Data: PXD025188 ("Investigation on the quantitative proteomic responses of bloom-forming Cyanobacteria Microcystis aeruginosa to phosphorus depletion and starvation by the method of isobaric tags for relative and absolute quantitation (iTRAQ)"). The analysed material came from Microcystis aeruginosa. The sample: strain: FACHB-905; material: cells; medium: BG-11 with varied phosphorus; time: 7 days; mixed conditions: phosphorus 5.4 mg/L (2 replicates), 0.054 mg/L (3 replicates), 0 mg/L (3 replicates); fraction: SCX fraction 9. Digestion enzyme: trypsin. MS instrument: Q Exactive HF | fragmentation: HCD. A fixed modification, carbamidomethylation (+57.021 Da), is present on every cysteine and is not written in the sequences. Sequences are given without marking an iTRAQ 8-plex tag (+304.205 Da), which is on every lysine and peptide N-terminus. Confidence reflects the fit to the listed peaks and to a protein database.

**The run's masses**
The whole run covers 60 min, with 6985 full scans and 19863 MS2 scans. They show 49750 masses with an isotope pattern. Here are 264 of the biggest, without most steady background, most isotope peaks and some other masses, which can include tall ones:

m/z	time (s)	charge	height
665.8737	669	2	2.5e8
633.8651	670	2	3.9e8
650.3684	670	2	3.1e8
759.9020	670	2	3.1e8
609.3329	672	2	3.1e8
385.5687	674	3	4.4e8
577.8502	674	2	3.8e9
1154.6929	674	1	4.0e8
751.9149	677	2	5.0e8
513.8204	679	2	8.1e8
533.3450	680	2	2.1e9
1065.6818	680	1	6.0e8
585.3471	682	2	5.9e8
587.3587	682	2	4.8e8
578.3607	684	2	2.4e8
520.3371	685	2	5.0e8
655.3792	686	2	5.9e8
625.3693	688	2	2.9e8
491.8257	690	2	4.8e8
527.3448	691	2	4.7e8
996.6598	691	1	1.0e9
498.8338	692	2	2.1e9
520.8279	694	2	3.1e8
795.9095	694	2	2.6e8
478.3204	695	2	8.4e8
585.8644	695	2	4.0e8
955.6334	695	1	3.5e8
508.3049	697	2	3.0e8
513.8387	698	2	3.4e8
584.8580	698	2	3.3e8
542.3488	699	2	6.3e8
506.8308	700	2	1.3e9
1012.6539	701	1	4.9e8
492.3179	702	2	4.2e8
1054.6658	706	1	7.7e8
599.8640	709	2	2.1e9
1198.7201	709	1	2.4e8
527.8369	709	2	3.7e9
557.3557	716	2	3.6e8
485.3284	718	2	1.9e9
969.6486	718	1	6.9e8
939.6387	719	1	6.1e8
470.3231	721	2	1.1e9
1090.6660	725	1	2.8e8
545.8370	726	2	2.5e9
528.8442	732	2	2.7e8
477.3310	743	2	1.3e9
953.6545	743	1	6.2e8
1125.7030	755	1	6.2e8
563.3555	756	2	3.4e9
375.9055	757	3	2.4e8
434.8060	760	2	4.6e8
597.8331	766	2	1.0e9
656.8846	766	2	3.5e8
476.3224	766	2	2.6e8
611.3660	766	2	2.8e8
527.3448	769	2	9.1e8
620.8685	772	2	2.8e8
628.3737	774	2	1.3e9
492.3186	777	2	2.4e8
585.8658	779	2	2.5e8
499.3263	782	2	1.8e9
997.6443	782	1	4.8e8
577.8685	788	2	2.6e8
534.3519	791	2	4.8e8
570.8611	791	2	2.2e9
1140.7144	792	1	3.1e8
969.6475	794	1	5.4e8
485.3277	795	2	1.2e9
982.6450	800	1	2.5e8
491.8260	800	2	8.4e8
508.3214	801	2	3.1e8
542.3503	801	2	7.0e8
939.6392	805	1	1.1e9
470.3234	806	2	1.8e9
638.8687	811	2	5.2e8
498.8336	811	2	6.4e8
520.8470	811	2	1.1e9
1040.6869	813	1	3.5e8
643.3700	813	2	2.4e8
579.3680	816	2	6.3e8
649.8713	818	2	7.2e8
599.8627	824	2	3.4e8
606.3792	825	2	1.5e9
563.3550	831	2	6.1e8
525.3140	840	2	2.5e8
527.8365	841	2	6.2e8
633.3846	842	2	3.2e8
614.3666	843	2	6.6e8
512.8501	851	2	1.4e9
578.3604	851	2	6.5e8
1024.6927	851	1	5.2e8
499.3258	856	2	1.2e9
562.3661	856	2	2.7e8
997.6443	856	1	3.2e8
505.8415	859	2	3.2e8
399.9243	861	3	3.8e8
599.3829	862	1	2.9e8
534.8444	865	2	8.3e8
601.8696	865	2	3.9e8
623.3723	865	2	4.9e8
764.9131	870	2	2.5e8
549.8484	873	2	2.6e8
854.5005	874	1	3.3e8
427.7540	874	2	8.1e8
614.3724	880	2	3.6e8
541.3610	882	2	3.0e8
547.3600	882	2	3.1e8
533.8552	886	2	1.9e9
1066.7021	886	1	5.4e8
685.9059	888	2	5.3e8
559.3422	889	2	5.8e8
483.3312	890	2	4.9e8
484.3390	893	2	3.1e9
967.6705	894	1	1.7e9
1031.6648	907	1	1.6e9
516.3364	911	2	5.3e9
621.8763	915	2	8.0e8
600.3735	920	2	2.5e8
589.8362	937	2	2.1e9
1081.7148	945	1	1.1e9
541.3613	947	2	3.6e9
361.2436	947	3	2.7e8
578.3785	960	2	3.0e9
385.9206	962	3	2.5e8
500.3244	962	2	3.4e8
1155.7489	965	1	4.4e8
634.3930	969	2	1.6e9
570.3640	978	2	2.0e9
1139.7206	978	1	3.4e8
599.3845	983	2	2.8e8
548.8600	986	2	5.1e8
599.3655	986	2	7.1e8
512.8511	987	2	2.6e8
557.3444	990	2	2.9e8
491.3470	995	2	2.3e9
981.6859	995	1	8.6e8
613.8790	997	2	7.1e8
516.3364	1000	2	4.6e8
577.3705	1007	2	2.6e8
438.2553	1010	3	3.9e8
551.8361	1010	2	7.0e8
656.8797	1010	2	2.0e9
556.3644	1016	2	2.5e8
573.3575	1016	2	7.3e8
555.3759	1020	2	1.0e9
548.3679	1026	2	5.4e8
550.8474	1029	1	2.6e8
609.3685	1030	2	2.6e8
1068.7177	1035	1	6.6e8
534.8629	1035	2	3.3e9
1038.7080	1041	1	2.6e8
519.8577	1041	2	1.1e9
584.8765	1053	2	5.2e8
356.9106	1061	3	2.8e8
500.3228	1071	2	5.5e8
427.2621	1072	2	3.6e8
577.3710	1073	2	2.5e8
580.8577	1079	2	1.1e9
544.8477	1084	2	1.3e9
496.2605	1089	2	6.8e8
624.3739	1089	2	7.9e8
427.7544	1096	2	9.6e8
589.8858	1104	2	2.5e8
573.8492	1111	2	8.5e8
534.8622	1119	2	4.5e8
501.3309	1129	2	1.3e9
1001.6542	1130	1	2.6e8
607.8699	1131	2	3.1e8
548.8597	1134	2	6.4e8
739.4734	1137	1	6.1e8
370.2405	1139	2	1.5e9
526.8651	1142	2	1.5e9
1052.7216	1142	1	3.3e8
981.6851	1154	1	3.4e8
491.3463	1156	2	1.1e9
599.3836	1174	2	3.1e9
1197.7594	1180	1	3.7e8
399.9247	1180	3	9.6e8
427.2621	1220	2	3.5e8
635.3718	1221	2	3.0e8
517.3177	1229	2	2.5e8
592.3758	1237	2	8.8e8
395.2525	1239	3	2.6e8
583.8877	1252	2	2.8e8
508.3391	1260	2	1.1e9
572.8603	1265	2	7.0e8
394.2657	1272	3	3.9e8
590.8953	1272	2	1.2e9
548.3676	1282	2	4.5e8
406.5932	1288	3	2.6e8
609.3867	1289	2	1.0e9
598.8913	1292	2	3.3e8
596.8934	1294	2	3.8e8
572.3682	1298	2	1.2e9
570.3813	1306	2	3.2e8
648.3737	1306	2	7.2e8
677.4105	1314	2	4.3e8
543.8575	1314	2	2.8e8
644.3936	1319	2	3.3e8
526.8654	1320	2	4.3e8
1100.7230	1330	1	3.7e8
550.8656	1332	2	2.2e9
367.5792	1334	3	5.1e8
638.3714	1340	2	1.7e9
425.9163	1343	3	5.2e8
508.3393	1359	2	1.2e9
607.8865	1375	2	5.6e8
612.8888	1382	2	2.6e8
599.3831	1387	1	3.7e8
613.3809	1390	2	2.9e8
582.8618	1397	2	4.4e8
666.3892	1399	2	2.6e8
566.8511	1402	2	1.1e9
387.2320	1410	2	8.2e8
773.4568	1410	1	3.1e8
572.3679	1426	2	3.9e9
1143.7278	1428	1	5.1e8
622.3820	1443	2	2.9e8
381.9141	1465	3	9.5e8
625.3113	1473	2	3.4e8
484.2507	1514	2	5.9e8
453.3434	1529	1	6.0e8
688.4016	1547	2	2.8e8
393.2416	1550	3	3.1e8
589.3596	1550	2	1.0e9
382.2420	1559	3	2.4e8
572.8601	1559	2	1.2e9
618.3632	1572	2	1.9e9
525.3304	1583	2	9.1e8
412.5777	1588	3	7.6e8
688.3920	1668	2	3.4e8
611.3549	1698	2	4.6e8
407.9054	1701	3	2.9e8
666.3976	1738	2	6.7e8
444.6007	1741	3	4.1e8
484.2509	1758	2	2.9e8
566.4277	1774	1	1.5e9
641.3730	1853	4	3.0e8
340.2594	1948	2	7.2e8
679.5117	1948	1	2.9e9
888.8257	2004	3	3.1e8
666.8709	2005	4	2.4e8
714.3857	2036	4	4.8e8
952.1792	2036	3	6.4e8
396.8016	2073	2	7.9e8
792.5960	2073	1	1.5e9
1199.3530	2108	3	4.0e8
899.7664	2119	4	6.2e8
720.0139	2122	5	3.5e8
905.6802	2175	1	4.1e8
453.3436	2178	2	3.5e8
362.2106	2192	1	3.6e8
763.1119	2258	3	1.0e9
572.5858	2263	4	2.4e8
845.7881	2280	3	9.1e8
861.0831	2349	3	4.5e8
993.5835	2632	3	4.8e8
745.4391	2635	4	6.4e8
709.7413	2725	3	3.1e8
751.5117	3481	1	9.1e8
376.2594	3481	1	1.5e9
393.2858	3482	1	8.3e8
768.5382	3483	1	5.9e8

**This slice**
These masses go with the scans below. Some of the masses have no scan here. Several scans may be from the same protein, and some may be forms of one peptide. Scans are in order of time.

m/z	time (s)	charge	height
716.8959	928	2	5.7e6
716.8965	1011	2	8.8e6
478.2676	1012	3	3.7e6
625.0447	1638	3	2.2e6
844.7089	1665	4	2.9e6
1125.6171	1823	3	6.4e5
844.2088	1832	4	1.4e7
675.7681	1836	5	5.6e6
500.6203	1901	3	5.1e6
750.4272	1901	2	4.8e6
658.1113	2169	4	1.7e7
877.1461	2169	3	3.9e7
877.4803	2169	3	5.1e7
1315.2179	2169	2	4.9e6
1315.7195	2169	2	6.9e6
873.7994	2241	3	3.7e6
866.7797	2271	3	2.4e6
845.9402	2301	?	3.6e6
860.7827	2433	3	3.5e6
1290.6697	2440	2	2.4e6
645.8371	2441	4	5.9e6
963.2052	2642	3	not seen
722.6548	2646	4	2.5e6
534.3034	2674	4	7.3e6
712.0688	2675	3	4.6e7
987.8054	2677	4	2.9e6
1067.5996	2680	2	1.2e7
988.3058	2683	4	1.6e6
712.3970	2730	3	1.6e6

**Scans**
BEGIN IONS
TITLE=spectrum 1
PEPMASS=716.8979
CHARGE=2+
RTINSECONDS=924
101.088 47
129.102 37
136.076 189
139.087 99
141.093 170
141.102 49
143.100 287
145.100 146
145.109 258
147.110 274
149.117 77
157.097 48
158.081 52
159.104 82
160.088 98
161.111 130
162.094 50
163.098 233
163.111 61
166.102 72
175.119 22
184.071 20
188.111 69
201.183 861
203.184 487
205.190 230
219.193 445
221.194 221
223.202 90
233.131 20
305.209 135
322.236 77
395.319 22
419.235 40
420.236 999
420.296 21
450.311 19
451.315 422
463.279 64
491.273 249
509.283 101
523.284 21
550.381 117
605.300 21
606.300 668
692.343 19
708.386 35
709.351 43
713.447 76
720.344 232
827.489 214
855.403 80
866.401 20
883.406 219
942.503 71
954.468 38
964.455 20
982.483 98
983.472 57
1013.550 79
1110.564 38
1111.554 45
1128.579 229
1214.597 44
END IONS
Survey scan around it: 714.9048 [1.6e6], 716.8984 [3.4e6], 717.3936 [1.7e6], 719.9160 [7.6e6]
Labelled peaks:
- 451.315: y1+
- 550.381: y2+
- 713.447: y3+
- 827.489: y4+
- 942.503: y5+
- 1013.550: y6+
- 420.236: b1+
- 491.273: b2+
- 606.300: b3+
- 720.344: b4+
- 883.406: b5+
- 982.483: b6+
- 964.455: b6-H2O+
- 463.279: a2+
- 692.343: a4+
- 708.386: p-NH3++
- 136.076: imm Y
- 305.209: tag ion
Best hit: DAN[Deamidated]NYVK (99%)

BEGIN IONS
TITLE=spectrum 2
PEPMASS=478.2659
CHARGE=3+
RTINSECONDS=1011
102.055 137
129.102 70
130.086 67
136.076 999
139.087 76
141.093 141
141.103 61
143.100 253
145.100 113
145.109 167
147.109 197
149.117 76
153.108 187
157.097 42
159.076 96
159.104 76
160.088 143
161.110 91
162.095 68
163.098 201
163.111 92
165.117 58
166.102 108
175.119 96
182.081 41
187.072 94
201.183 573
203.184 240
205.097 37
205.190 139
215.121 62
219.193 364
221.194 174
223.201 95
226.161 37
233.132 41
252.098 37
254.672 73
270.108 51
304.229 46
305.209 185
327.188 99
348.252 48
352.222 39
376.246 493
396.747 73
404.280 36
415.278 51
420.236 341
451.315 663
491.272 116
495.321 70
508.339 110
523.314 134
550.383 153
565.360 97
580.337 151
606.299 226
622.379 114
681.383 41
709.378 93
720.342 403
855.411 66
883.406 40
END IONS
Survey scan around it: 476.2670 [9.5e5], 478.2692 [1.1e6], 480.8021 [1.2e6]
Same neutral mass as scan 1, at another charge. Recurring here: that scan's b1+, b2+, b3+, b4+, b5+, y1+ and y2+.
Labelled peaks:
- 451.315: y1+
- 226.161: y1++
- 550.383: y2+
- 420.236: b1+
- 491.272: b2+
- 606.299: b3+
- 720.342: b4+
- 883.406: b5+
- 855.411: a5+
- 136.076: imm Y
- 305.209: tag ion
Best hit: DAN[Deamidated]NYVK (95%)

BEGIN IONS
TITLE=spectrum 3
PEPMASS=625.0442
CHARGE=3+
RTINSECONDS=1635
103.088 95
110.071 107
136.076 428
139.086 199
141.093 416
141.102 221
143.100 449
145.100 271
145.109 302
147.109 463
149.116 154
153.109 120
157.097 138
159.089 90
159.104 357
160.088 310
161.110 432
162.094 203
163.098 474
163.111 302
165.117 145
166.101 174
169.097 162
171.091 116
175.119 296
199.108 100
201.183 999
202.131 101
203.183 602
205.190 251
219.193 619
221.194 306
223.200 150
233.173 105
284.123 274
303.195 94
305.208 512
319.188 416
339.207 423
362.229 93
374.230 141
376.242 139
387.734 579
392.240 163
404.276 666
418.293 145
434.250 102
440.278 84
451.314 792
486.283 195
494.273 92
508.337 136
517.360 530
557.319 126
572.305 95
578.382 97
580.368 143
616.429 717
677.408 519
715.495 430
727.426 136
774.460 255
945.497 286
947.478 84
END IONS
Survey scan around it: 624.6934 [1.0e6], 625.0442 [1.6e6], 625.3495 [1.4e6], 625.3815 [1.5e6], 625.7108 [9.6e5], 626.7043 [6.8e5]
Labelled peaks:
- 451.314: y1+
- 677.408: y3+
- 339.207: y3++
- 774.460: y4+
- 387.734: y4++
- 404.276: b1+
- 517.360: b2+
- 616.429: b3+
- 715.495: b4+
- 284.123: internal PAD
- 305.208: tag ion
Best hit: VIVVPADTPPEK (95%)

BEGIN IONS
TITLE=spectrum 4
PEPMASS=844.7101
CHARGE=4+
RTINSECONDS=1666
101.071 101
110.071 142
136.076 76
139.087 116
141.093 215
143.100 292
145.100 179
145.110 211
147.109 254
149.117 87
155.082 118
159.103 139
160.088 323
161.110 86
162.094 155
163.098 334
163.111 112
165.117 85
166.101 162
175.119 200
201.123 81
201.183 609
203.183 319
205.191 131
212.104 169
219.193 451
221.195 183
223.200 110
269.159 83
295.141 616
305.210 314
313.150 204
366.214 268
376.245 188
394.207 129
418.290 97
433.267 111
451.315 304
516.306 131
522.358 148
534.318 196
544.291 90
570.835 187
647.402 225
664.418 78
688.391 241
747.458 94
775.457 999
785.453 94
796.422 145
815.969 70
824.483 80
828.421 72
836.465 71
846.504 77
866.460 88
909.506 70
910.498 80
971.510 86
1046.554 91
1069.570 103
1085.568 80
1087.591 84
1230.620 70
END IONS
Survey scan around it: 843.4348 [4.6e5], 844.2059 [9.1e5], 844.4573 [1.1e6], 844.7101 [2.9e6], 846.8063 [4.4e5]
Labelled peaks:
- 451.315: y1+
- 522.358: y2+
- 796.422: y4+
- 909.506: y5+
- 1046.554: y6+
- 376.245: b1+
- 433.267: b2+
- 534.318: b3+
- 647.402: b4+
- 775.457: b5+
- 1087.591: b9+
- 971.510: y17-NH3++
- 1085.568: y19-NH3++
- 516.306: b3-H2O+
- 1069.570: b9-H2O+
- 747.458: a5+
- 212.104: internal PGG
- 313.150: internal PGGT
- 101.071: imm Q
- 110.071: imm H
- 305.210: tag ion
Best hit: AGTLQPGGTVVEGTAGNTGIGLAHICNAK selected as M+3 (80%); AGTLQPGGTVVEGTAGN[Deamidated]TGIGLAHICNAK selected as M+2 (5%)

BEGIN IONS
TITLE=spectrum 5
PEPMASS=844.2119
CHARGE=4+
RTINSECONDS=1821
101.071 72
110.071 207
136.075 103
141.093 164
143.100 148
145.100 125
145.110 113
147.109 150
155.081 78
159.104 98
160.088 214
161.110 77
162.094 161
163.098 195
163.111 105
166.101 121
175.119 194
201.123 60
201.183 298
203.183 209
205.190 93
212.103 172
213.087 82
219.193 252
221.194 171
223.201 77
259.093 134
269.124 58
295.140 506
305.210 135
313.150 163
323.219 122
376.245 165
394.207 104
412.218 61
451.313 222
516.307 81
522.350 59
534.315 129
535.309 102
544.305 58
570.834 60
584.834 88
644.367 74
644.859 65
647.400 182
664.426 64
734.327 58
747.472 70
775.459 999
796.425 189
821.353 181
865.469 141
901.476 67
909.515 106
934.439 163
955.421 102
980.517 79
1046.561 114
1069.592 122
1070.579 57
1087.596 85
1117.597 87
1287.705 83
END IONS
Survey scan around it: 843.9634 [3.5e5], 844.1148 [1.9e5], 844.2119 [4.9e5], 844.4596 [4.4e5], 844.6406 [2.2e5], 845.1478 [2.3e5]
Labelled peaks:
- 451.313: y1+
- 522.350: y2+
- 796.425: y4+
- 909.515: y5+
- 1046.561: y6+
- 1117.597: y7+
- 1287.705: y9+
- 644.367: y9++
- 865.469: y14++
- 376.245: b1+
- 534.315: b3+
- 647.400: b4+
- 775.459: b5+
- 1087.596: b9+
- 516.307: b3-H2O+
- 1069.592: b9-H2O+
- 1070.579: b9-NH3+
- 212.103: internal PGG
- 313.150: internal PGGT
- 412.218: internal PGGTV
- 101.071: imm Q
- 110.071: imm H
- 305.210: tag ion
Best hit: AGTLQPGGTVVEGTAGNTGIGLAHICNAK selected as M+1 (70%); AGTLQPGGTVVEGTAGN[Deamidated]TGIGLAHICNAK (20%)

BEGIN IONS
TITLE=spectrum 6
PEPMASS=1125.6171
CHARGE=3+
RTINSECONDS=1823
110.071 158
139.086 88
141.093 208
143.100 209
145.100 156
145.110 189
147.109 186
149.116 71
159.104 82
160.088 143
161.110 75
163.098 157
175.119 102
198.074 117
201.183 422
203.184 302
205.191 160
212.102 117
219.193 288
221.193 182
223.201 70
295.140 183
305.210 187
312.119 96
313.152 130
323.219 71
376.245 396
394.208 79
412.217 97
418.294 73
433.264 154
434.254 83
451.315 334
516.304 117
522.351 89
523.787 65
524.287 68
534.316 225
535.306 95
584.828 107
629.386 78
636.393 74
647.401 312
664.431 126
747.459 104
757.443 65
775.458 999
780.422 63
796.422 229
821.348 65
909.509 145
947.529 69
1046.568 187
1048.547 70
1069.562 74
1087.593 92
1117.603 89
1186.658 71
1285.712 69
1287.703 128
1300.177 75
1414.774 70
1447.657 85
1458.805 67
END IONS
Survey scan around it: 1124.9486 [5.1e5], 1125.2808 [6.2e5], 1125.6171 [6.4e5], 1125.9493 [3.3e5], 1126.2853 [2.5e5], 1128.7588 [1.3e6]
Labelled peaks:
- 451.315: y1+
- 522.351: y2+
- 636.393: y3+
- 796.422: y4+
- 909.509: y5+
- 1046.568: y6+
- 523.787: y6++
- 1117.603: y7+
- 1287.703: y9+
- 376.245: b1+
- 433.264: b2+
- 534.316: b3+
- 647.401: b4+
- 775.458: b5+
- 1087.593: b9+
- 1186.658: b10+
- 1285.712: b11+
- 1414.774: b12+
- 516.304: b3-H2O+
- 629.386: b4-H2O+
- 757.443: b5-H2O+
- 747.459: a5+
- 212.102: internal PGG
- 412.217: internal PGGTV
- 110.071: imm H
- 305.210: tag ion
- 524.287: y6++ M+1
Best hit: AGTLQPGGTVVEGTAGNTGIGLAHICNAK selected as M+2 (85%); AGTLQPGGTVVEGTAGN[Deamidated]TGIGLAHICNAK selected as M+1 (15%)

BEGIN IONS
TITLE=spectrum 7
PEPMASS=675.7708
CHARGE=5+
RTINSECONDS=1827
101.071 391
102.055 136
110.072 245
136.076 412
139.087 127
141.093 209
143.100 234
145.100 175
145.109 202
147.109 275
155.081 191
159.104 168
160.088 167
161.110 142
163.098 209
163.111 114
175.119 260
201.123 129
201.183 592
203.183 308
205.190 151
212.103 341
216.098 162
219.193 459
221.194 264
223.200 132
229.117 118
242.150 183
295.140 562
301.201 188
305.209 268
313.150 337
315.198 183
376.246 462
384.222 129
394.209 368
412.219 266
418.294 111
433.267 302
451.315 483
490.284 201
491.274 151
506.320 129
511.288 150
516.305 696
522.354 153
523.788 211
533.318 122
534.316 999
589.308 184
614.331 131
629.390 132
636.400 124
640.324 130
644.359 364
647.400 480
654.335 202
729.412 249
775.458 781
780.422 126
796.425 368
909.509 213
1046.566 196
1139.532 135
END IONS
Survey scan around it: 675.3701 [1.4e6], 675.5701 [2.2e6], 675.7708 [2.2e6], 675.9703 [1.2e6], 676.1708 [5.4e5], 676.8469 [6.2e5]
Labelled peaks:
- 451.315: y1+
- 522.354: y2+
- 636.400: y3+
- 796.425: y4+
- 909.509: y5+
- 1046.566: y6+
- 523.788: y6++
- 644.359: y9++
- 729.412: y11++
- 376.246: b1+
- 433.267: b2+
- 534.316: b3+
- 647.400: b4+
- 775.458: b5+
- 516.305: b3-H2O+
- 629.390: b4-H2O+
- 506.320: a3+
- 212.103: internal PGG
- 216.098: internal GGT
- 242.150: internal GLA
- 313.150: internal PGGT
- 412.219: internal PGGTV
- 511.288: internal PGGTVV
- 101.071: imm Q
- 102.055: imm E
- 110.072: imm H
- 305.209: tag ion
Best hit: AGTLQPGGTVVEGTAGNTGIGLAHICNAK selected as M+2 (85%); AGTLQPGGTVVEGTAGN[Deamidated]TGIGLAHICNAK selected as M+1 (5%)

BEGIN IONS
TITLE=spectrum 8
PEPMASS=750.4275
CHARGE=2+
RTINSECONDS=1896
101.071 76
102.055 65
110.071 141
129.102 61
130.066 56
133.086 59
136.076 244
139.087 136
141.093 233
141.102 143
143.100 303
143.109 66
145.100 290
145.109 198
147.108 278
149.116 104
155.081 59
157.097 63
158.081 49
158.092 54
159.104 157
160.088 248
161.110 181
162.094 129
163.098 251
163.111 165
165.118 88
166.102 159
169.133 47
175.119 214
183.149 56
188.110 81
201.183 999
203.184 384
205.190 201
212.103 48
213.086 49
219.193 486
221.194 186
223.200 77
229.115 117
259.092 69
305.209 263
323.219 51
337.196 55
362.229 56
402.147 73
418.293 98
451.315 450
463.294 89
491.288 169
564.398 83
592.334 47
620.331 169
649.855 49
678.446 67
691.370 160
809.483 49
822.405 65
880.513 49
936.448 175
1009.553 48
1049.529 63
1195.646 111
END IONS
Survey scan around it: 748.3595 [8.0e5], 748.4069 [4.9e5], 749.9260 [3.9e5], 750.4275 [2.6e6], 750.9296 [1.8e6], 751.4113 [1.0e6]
Labelled peaks:
- 451.315: y1+
- 564.398: y2+
- 678.446: y3+
- 809.483: y4+
- 880.513: y5+
- 1009.553: y6+
- 491.288: b1+
- 620.331: b2+
- 691.370: b3+
- 822.405: b4+
- 936.448: b5+
- 1049.529: b6+
- 463.294: a1+
- 592.334: a2+
- 102.055: imm E
- 305.209: tag ion
Best hit: WEAMNIK (99%)

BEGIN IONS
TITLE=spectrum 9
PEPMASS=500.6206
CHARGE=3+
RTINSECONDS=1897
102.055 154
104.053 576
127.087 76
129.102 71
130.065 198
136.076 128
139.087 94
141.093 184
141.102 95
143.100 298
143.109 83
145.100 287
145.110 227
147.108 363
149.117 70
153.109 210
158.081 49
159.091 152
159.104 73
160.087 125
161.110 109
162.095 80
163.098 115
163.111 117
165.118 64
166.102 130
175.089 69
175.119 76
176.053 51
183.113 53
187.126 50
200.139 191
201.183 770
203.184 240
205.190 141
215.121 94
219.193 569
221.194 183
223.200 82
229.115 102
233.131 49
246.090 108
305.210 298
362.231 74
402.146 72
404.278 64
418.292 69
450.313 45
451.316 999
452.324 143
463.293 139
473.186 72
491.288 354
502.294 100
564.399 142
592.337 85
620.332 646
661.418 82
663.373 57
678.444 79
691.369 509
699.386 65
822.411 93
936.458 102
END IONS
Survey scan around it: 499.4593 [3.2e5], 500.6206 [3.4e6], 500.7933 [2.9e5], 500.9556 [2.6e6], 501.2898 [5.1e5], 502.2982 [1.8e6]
Same neutral mass as scan 8, at another charge and at about the same time. Recurring here: that scan's b1+, b2+, b3+, b4+, b5+, y1+, y2+ and y3+.
Labelled peaks:
- 451.316: y1+
- 564.399: y2+
- 678.444: y3+
- 491.288: b1+
- 620.332: b2+
- 691.369: b3+
- 822.411: b4+
- 936.458: b5+
- 661.418: y3-NH3+
- 463.293: a1+
- 592.337: a2+
- 663.373: a3+
- 102.055: imm E
- 104.053: imm M
- 159.091: imm W
- 305.210: tag ion
Best hit: WEAMNIK (98%)

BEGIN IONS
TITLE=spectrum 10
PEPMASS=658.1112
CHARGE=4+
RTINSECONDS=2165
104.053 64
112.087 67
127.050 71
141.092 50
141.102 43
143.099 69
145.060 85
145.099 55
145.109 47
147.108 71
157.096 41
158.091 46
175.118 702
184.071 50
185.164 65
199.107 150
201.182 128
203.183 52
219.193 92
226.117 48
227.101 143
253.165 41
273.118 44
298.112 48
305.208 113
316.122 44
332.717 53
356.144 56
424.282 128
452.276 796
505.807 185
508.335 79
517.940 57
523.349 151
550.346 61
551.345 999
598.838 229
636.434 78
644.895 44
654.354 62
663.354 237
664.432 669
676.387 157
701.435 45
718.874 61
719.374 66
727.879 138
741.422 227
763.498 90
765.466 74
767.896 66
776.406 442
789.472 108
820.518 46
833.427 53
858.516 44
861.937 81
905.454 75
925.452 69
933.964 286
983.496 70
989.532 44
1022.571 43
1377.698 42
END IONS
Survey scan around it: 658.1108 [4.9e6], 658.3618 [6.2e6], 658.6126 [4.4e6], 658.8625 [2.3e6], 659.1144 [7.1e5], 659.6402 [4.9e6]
Labelled peaks:
- 175.118: y1+
- 741.422: y6+
- 505.807: y8++
- 598.838: y10++
- 663.354: y11++
- 727.879: y12++
- 776.406: y13++
- 517.940: y13+++
- 833.427: y14++
- 861.937: y15++
- 905.454: y16++
- 933.964: y17++
- 983.496: y18++
- 452.276: b1+
- 551.345: b2+
- 664.432: b3+
- 763.498: b4+
- 820.518: b5+
- 158.091: y1-NH3+
- 273.118: y2-NH3+
- 654.354: y11-H2O++
- 718.874: y12-H2O++
- 719.374: y12-NH3++
- 767.896: y13-NH3++
- 925.452: y17-NH3++
- 424.282: a1+
- 523.349: a2+
- 636.434: a3+
- 127.050: internal GS-H2O
- 145.060: internal GS
- 157.096: internal VG
- 199.107: internal PE-CO
- 226.117: internal PQ
- 227.101: internal PE
- 316.122: internal GSGN
- 356.144: internal PEE
- 112.087: imm R-NH3
- 305.208: tag ion
Best hit: FVLVGSGNPEEGELRPQLLDR (99%)

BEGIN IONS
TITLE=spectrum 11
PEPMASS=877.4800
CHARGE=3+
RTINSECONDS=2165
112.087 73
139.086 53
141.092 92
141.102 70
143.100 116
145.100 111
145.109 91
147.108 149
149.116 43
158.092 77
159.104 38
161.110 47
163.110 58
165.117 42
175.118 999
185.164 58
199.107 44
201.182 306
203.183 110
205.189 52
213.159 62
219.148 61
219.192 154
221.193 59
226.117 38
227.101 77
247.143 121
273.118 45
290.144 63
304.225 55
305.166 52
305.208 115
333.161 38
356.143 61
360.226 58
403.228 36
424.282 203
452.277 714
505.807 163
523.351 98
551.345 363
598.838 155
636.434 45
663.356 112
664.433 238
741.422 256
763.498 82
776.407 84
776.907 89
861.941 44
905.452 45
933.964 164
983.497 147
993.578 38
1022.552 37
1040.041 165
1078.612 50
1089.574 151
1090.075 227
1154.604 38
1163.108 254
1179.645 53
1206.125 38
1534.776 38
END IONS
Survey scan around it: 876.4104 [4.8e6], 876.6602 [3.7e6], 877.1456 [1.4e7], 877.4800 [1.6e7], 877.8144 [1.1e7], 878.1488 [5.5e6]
Labelled peaks:
- 175.118: y1+
- 290.144: y2+
- 403.228: y3+
- 741.422: y6+
- 505.807: y8++
- 598.838: y10++
- 663.356: y11++
- 776.407: y13++
- 861.941: y15++
- 905.452: y16++
- 933.964: y17++
- 983.497: y18++
- 1040.041: y19++
- 1089.574: y20++
- 452.277: b1+
- 551.345: b2+
- 664.433: b3+
- 763.498: b4+
- 1078.612: b8+
- 158.092: y1-NH3+
- 273.118: y2-NH3+
- 993.578: y8-NH3+
- 1179.645: y10-NH3+
- 1534.776: y13-NH3+
- 424.282: a1+
- 523.351: a2+
- 636.434: a3+
- 185.164: internal VL-CO
- 199.107: internal PE-CO
- 213.159: internal VL
- 226.117: internal PQ
- 227.101: internal PE
- 356.143: internal PEE
- 112.087: imm R-NH3
- 305.208: tag ion
- 776.907: y13++ M+1
- 1090.075: y20++ M+1
Best hit: FVLVGSGNPEEGELRPQLLDR selected as M+1 (99%)

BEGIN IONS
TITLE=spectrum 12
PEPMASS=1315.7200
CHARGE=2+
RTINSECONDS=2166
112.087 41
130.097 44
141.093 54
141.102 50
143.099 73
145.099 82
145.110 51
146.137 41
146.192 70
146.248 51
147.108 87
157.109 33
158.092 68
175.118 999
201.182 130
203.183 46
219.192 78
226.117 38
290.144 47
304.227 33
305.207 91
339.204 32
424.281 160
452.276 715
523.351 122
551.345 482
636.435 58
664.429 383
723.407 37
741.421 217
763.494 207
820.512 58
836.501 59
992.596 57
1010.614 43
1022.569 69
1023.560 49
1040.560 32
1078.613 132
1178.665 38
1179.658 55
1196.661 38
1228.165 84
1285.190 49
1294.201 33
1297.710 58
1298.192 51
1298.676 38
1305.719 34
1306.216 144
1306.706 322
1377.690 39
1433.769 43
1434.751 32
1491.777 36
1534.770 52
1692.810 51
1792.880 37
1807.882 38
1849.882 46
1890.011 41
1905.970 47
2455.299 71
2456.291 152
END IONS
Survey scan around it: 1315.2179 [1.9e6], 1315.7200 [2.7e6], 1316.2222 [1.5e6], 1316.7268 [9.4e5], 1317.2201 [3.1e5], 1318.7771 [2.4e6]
Labelled peaks:
- 175.118: y1+
- 290.144: y2+
- 741.421: y6+
- 1010.614: y8+
- 1196.661: y10+
- 452.276: b1+
- 551.345: b2+
- 664.429: b3+
- 763.494: b4+
- 820.512: b5+
- 1078.613: b8+
- 1433.769: b11+
- 2455.299: b20+
- 1228.165: b20++
- 157.109: y1-H2O+
- 158.092: y1-NH3+
- 723.407: y6-H2O+
- 992.596: y8-H2O+
- 1178.665: y10-H2O+
- 1179.658: y10-NH3+
- 1534.770: y13-NH3+
- 1792.880: y16-NH3+
- 1849.882: y17-NH3+
- 424.281: a1+
- 523.351: a2+
- 636.435: a3+
- 1306.216: p-H2O++
- 1306.706: p-NH3++
- 226.117: internal PQ
- 112.087: imm R-NH3
- 2456.291: b20+ M+1
Best hit: FVLVGSGNPEEGELRPQLLDR selected as M+1 (99%)

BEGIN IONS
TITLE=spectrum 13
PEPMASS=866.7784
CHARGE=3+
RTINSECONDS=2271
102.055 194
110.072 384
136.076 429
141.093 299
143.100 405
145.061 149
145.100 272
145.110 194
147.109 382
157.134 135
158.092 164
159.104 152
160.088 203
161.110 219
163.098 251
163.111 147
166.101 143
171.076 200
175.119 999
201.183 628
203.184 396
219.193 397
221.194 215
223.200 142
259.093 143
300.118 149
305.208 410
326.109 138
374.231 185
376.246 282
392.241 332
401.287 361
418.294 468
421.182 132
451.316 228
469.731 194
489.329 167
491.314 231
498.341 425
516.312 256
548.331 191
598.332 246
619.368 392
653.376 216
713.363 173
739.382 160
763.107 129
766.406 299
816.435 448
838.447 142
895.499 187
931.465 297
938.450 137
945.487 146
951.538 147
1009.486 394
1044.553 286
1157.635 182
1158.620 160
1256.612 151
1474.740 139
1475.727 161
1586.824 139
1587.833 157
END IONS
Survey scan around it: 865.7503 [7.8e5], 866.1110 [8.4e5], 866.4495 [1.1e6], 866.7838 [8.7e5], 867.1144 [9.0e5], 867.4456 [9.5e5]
Labelled peaks:
- 175.119: y1+
- 401.287: y3+
- 516.312: y4+
- 653.376: y5+
- 816.435: y6+
- 931.465: y7+
- 1044.553: y8+
- 1157.635: y9+
- 1474.740: y12+
- 1587.833: y13+
- 392.241: b1+
- 491.314: b2+
- 548.331: b3+
- 619.368: b4+
- 766.406: b5+
- 938.450: b7+
- 1009.486: b8+
- 158.092: y1-NH3+
- 945.487: b8-CH4SO+
- 102.055: imm E
- 110.072: imm H
- 136.076: imm Y
Best hit: SVGAM[Oxidation]N[Deamidated]GAISTEILDYHDLLR selected as M+2 (90%)

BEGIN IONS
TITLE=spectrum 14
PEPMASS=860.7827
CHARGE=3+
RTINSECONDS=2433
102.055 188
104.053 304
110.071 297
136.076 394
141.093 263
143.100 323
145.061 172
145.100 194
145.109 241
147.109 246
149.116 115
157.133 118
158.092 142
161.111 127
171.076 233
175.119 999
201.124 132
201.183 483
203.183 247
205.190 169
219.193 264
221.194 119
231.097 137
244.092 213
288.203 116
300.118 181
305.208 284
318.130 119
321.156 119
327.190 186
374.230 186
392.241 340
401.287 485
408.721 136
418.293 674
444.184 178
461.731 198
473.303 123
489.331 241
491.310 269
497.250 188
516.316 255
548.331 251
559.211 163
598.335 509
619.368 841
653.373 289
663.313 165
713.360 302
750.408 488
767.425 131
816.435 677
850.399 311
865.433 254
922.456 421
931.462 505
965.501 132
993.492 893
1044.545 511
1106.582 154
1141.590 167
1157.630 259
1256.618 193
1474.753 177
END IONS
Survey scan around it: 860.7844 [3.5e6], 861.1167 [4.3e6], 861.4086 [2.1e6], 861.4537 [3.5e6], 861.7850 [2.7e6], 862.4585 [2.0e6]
Labelled peaks:
- 175.119: y1+
- 288.203: y2+
- 401.287: y3+
- 516.316: y4+
- 653.373: y5+
- 327.190: y5++
- 816.435: y6+
- 408.721: y6++
- 931.462: y7+
- 1044.545: y8+
- 1157.630: y9+
- 1474.753: y12+
- 392.241: b1+
- 491.310: b2+
- 548.331: b3+
- 619.368: b4+
- 750.408: b5+
- 865.433: b6+
- 922.456: b7+
- 993.492: b8+
- 1106.582: b9+
- 158.092: y1-NH3+
- 473.303: b2-H2O+
- 965.501: a8+
- 201.124: internal IS
- 231.097: internal TE
- 244.092: internal N[Deamidated]GA
- 300.118: internal STE-H2O
- 318.130: internal STE
- 102.055: imm E
- 104.053: imm M
- 110.071: imm H
- 136.076: imm Y
Best hit: SVGAMN[Deamidated]GAISTEILDYHDLLR (99%)

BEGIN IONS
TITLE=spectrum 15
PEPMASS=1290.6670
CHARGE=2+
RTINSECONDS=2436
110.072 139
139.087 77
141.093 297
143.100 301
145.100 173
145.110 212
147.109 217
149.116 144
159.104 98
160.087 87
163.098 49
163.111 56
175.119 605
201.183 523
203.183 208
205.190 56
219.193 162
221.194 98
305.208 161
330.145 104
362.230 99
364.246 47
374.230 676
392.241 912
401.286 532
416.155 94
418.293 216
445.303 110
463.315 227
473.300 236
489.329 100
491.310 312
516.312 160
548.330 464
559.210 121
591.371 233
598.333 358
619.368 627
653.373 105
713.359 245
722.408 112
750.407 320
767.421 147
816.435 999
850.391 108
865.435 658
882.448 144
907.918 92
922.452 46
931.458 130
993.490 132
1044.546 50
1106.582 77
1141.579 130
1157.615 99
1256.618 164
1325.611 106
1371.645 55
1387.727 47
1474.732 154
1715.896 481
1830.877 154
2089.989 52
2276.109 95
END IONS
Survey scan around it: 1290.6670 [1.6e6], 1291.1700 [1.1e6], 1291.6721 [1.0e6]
The same neutral mass as scan 14, at another charge and at about the same time. Shared peaks include scan 14's y3+, y4+, y5+, y6+, y7+, y8+, y9+ and y12+.
Labelled peaks:
- 175.119: y1+
- 401.286: y3+
- 516.312: y4+
- 653.373: y5+
- 816.435: y6+
- 931.458: y7+
- 1044.546: y8+
- 1157.615: y9+
- 1387.727: y11+
- 1474.732: y12+
- 1715.896: y15+
- 1830.877: y16+
- 2089.989: y19+
- 392.241: b1+
- 491.310: b2+
- 548.330: b3+
- 619.368: b4+
- 750.407: b5+
- 865.435: b6+
- 922.452: b7+
- 993.490: b8+
- 1106.582: b9+
- 473.300: b2-H2O+
- 2276.109: b19-NH3+
- 364.246: a1+
- 463.315: a2+
- 591.371: a4+
- 722.408: a5+
- 416.155: internal DYH
- 110.072: imm H
Best hit: SVGAMN[Deamidated]GAISTEILDYHDLLR (99%)

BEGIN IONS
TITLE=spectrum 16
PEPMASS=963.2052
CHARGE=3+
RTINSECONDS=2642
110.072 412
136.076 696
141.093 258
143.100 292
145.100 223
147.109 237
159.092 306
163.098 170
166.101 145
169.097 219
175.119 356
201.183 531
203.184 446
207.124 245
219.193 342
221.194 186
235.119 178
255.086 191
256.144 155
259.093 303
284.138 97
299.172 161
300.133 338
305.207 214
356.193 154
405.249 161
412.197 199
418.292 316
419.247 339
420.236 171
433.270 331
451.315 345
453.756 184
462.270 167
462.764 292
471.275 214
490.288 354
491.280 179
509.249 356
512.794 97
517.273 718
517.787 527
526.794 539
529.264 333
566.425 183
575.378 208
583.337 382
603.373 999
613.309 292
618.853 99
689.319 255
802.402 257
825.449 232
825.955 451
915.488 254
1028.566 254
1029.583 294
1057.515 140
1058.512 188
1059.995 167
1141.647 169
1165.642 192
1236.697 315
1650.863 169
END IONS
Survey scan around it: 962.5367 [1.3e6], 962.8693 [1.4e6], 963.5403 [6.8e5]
Labelled peaks:
- 175.119: y1+
- 517.273: y5+
- 689.319: y7+
- 802.402: y8+
- 915.488: y9+
- 1028.566: y10+
- 1141.647: y11+
- 825.449: y15++
- 433.270: b1+
- 490.288: b2+
- 603.373: b3+
- 419.247: b5++
- 462.764: b6++
- 526.794: b7++
- 1165.642: b8+
- 583.337: b8++
- 1236.697: b9+
- 618.853: b9++
- 356.193: y3-NH3+
- 453.756: b6-H2O++
- 517.787: b7-H2O++
- 575.378: a3+
- 169.097: internal AP
- 207.124: internal PH-CO
- 235.119: internal PH
- 256.144: internal PW-CO
- 284.138: internal PW
- 412.197: internal PWQ
- 509.249: internal PPWQ
- 110.072: imm H
- 159.092: imm W
- 825.955: y15++ M+1
Best hit: QGLPHSQLAPPWQILILGDGSPTR selected as M+2 (98%)

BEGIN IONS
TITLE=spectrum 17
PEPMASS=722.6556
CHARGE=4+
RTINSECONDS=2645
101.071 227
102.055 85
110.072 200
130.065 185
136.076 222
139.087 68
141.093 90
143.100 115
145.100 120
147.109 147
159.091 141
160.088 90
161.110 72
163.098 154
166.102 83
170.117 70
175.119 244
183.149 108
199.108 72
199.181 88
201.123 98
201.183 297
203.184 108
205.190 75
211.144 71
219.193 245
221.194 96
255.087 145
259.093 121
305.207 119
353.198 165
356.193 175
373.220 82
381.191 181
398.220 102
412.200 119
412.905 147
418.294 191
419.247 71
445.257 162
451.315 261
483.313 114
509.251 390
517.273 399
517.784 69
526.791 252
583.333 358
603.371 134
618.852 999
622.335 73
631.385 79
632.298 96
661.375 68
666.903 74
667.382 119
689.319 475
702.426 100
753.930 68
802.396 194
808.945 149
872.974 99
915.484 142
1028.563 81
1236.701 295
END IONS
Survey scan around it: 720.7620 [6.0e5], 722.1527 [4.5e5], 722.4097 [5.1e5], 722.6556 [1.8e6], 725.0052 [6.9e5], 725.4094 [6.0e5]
Labelled peaks:
- 175.119: y1+
- 373.220: y3+
- 517.273: y5+
- 632.298: y6+
- 689.319: y7+
- 802.396: y8+
- 915.484: y9+
- 1028.563: y10+
- 603.371: b3+
- 419.247: b5++
- 526.791: b7++
- 583.333: b8++
- 1236.701: b9+
- 618.852: b9++
- 667.382: b10++
- 808.945: b12++
- 872.974: b13++
- 356.193: y3-NH3+
- 517.784: b7-H2O++
- 183.149: internal LP-CO
- 199.108: internal PT
- 211.144: internal LP
- 381.191: internal PPW
- 412.200: internal PWQ
- 509.251: internal PPWQ
- 622.335: internal PPWQI
- 101.071: imm Q
- 110.072: imm H
- 159.091: imm W
Best hit: QGLPHSQLAPPWQILILGDGSPTR selected as M+2 (99%)

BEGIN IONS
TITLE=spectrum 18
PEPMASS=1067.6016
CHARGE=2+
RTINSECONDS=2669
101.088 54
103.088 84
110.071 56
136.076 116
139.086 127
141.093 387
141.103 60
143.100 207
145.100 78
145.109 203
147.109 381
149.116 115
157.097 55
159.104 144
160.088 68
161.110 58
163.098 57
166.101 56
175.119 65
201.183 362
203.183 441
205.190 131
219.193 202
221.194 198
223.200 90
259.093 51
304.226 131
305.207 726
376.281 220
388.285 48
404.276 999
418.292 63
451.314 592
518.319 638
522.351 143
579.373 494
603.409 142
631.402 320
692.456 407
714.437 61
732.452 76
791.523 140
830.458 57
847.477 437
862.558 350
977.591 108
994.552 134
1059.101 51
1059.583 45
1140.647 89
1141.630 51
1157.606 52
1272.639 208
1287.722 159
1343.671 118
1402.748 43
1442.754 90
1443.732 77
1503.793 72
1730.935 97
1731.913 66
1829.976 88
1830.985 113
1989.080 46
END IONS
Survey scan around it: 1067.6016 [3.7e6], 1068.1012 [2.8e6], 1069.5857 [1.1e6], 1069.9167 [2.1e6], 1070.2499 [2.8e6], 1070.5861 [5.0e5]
Labelled peaks:
- 451.314: y1+
- 522.351: y2+
- 579.373: y3+
- 692.456: y4+
- 791.523: y5+
- 862.558: y6+
- 977.591: y7+
- 1140.647: y8+
- 1287.722: y9+
- 1402.748: y10+
- 1503.793: y11+
- 1730.935: y13+
- 404.276: b1+
- 518.319: b2+
- 631.402: b3+
- 732.452: b4+
- 847.477: b5+
- 994.552: b6+
- 1157.606: b7+
- 1272.639: b8+
- 1343.671: b9+
- 1442.754: b10+
- 714.437: b4-H2O+
- 830.458: b5-NH3+
- 376.281: a1+
- 603.409: a3+
- 1059.101: p-NH3++
- 136.076: imm Y
Best hit: VNLTDFYDAVLGAK (99%)

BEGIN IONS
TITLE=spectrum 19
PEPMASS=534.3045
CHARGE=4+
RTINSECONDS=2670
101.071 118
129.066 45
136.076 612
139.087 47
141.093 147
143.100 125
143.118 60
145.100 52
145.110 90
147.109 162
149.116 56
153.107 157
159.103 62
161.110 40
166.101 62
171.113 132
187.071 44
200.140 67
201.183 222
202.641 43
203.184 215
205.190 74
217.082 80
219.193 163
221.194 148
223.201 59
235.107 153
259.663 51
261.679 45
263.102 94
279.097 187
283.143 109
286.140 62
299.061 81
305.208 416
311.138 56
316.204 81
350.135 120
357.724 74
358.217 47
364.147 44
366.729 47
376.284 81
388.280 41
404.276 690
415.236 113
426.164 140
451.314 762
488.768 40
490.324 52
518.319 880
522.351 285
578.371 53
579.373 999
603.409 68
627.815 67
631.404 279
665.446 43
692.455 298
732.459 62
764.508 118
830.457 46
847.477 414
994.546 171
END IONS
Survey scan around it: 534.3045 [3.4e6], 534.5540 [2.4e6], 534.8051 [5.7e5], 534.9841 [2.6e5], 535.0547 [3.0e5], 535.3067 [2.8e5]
The same neutral mass as scan 18, in a different charge state and at about the same time. The peaks in common include that scan's b3+, b4+, b5+, b6+, y1+, y2+, y3+ and y4+.
Labelled peaks:
- 451.314: y1+
- 522.351: y2+
- 261.679: y2++
- 579.373: y3+
- 692.455: y4+
- 404.276: b1+
- 518.319: b2+
- 631.404: b3+
- 732.459: b4+
- 847.477: b5+
- 994.546: b6+
- 830.457: b5-NH3+
- 376.284: a1+
- 490.324: a2+
- 603.409: a3+
- 101.071: internal GA-CO
- 129.066: internal GA
- 143.118: internal AV-CO
- 171.113: internal AV
- 187.071: internal DA
- 217.082: internal TD
- 235.107: internal DF-CO
- 263.102: internal DF
- 279.097: internal YD
- 283.143: internal FY-CO
- 286.140: internal DAV
- 311.138: internal FY
- 350.135: internal YDA
- 364.147: internal TDF
- 426.164: internal DFY
- 136.076: imm Y
- 305.208: tag ion
Best hit: VNLTDFYDAVLGAK (99%)

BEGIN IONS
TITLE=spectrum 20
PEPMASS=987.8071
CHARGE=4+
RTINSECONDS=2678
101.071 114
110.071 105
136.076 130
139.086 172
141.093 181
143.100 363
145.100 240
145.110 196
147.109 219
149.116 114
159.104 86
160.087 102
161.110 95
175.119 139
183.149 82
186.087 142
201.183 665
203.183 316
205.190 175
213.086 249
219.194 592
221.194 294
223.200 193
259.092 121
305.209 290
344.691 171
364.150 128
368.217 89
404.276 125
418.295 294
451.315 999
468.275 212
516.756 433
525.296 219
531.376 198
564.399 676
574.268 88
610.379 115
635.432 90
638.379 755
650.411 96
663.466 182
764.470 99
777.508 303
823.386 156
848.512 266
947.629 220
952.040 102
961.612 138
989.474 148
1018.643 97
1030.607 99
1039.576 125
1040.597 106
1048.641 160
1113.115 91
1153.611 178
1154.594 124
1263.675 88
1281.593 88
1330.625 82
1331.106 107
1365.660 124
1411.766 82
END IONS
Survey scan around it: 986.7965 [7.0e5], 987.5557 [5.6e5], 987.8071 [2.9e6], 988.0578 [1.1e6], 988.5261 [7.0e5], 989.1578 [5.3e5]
Labelled peaks:
- 451.315: y1+
- 564.399: y2+
- 663.466: y3+
- 777.508: y4+
- 947.629: y6+
- 1018.643: y7+
- 468.275: b1+
- 525.296: b2+
- 638.379: b3+
- 848.512: b5+
- 961.612: b6+
- 1048.641: b7+
- 1039.576: b14++
- 1113.115: b15++
- 1263.675: b18++
- 1030.607: b7-H2O+
- 610.379: a3+
- 101.071: imm Q
- 136.076: imm Y
- 305.209: tag ion
Best hit: YGLPILSPVDDKGNFTAEAGQFAGLNVLK selected as M+1 (95%)

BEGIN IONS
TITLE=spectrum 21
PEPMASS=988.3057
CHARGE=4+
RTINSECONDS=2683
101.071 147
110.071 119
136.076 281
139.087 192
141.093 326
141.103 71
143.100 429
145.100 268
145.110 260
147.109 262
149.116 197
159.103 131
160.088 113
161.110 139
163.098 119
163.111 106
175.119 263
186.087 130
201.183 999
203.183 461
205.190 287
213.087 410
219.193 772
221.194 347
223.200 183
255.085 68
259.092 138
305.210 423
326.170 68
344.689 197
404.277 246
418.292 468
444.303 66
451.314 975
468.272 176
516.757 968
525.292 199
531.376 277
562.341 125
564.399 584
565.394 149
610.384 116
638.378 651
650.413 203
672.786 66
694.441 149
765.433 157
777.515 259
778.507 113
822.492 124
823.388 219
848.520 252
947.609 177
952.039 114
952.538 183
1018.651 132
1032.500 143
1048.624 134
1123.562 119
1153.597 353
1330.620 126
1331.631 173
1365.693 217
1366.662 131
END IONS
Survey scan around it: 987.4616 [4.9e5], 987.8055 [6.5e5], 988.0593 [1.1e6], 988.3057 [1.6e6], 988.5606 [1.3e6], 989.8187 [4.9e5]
Labelled peaks:
- 451.314: y1+
- 564.399: y2+
- 777.515: y4+
- 947.609: y6+
- 1018.651: y7+
- 468.272: b1+
- 525.292: b2+
- 638.378: b3+
- 848.520: b5+
- 1048.624: b7+
- 610.384: a3+
- 101.071: imm Q
- 136.076: imm Y
- 305.210: tag ion
Best hit: YGLPILSPVDDKGNFTAEAGQFAGLNVLK selected as M+3 (65%); YGLPILSPVDDKGN[Deamidated]FTAEAGQFAGLNVLK selected as M+2 (20%)

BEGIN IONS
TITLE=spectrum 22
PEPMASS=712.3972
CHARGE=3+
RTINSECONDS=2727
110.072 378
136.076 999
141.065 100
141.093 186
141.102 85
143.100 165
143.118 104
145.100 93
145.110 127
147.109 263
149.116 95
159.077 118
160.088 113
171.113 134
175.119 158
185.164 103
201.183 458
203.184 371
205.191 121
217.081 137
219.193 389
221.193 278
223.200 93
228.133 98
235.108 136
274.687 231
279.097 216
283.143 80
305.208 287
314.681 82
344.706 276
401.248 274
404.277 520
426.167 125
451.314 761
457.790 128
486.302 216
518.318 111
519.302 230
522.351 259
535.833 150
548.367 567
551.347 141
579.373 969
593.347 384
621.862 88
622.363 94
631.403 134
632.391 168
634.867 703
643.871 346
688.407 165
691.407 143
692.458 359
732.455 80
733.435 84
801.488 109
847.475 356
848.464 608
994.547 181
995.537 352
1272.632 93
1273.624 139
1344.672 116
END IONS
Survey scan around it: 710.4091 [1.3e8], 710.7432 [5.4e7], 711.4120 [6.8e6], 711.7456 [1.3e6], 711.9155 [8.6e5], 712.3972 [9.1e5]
Compared with scan 19, the neutral mass is about 0.98 Da heavier. Shared peaks include scan 19's b1+, y1+, y2+, y3+ and y4+. Moved by the same mass: scan 19's b2+ to 519.302, b3+ to 632.391, b4+ to 733.435, b5+ to 848.464, b6+ to 995.537.
Labelled peaks:
- 451.314: y1+
- 522.351: y2+
- 579.373: y3+
- 692.458: y4+
- 404.277: b1+
- 519.302: b2+
- 632.391: b3+
- 733.435: b4+
- 848.464: b5+
- 995.537: b6+
- 1273.624: b8+
- 1344.672: b9+
- 426.167: internal DFY
- 136.076: imm Y
Best hit: VN[Deamidated]LTDFYDAVLGAK (95%)

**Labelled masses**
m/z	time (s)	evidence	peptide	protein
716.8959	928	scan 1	DAN[Deamidated]NYVK	cysM
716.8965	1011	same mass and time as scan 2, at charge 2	DAN[Deamidated]NYVK	cysM
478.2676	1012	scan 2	DAN[Deamidated]NYVK	cysM
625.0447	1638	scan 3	VIVVPADTPPEK	carA
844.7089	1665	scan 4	AGTLQPGGTVVEGTAGNTGIGLAHICNAK selected as M+3 (uncertain)	cysM
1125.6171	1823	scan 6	AGTLQPGGTVVEGTAGNTGIGLAHICNAK selected as M+2	cysM
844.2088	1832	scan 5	AGTLQPGGTVVEGTAGNTGIGLAHICNAK selected as M+1 (uncertain)	cysM
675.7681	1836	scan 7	AGTLQPGGTVVEGTAGNTGIGLAHICNAK selected as M+2	cysM
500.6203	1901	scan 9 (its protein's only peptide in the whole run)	WEAMNIK	rpsM (rests on one peptide)
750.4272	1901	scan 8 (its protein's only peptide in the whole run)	WEAMNIK	rpsM (rests on one peptide)
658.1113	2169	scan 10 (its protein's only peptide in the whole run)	FVLVGSGNPEEGELRPQLLDR	chlI (rests on one peptide)
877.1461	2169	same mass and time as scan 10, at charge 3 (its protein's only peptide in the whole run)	FVLVGSGNPEEGELRPQLLDR	chlI (rests on one peptide)
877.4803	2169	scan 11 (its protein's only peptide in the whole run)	FVLVGSGNPEEGELRPQLLDR selected as M+1	chlI (rests on one peptide)
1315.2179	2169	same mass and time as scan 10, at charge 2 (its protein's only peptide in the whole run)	FVLVGSGNPEEGELRPQLLDR	chlI (rests on one peptide)
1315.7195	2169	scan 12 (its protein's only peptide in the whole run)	FVLVGSGNPEEGELRPQLLDR selected as M+1	chlI (rests on one peptide)
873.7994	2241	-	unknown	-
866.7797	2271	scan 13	SVGAM[Oxidation]N[Deamidated]GAISTEILDYHDLLR selected as M+2	carA
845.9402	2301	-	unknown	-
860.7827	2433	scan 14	SVGAMN[Deamidated]GAISTEILDYHDLLR	carA
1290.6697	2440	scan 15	SVGAMN[Deamidated]GAISTEILDYHDLLR	carA
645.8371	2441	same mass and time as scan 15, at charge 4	SVGAMN[Deamidated]GAISTEILDYHDLLR	carA
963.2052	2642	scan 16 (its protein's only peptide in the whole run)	QGLPHSQLAPPWQILILGDGSPTR selected as M+2	Chorismate lyase (B0JQP4) (rests on one peptide)
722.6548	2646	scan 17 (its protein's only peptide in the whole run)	QGLPHSQLAPPWQILILGDGSPTR selected as M+2	Chorismate lyase (B0JQP4) (rests on one peptide)
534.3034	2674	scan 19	VNLTDFYDAVLGAK	Transcriptional regulator (B0JU03)
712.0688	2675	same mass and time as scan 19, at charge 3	VNLTDFYDAVLGAK	Transcriptional regulator (B0JU03)
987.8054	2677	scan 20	YGLPILSPVDDKGNFTAEAGQFAGLNVLK selected as M+1	ileS
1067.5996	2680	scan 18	VNLTDFYDAVLGAK	Transcriptional regulator (B0JU03)
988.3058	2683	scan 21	YGLPILSPVDDKGNFTAEAGQFAGLNVLK selected as M+3 (uncertain)	ileS
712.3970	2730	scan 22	VN[Deamidated]LTDFYDAVLGAK	Transcriptional regulator (B0JU03)

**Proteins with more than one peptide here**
- Scans 1, 2, 4, 5, 6 and 7: 2 peptides of cysteine synthase (cysM, B0JSI1). These scans cover residues 58-86 and 123-129 of its 322 residues.
- Scans 3, 13, 14 and 15: 2 peptides of Carbamoyl phosphate synthase small chain (carA, B0JJM3). These scans cover residues 129-149 and 218-229 of its 382 residues.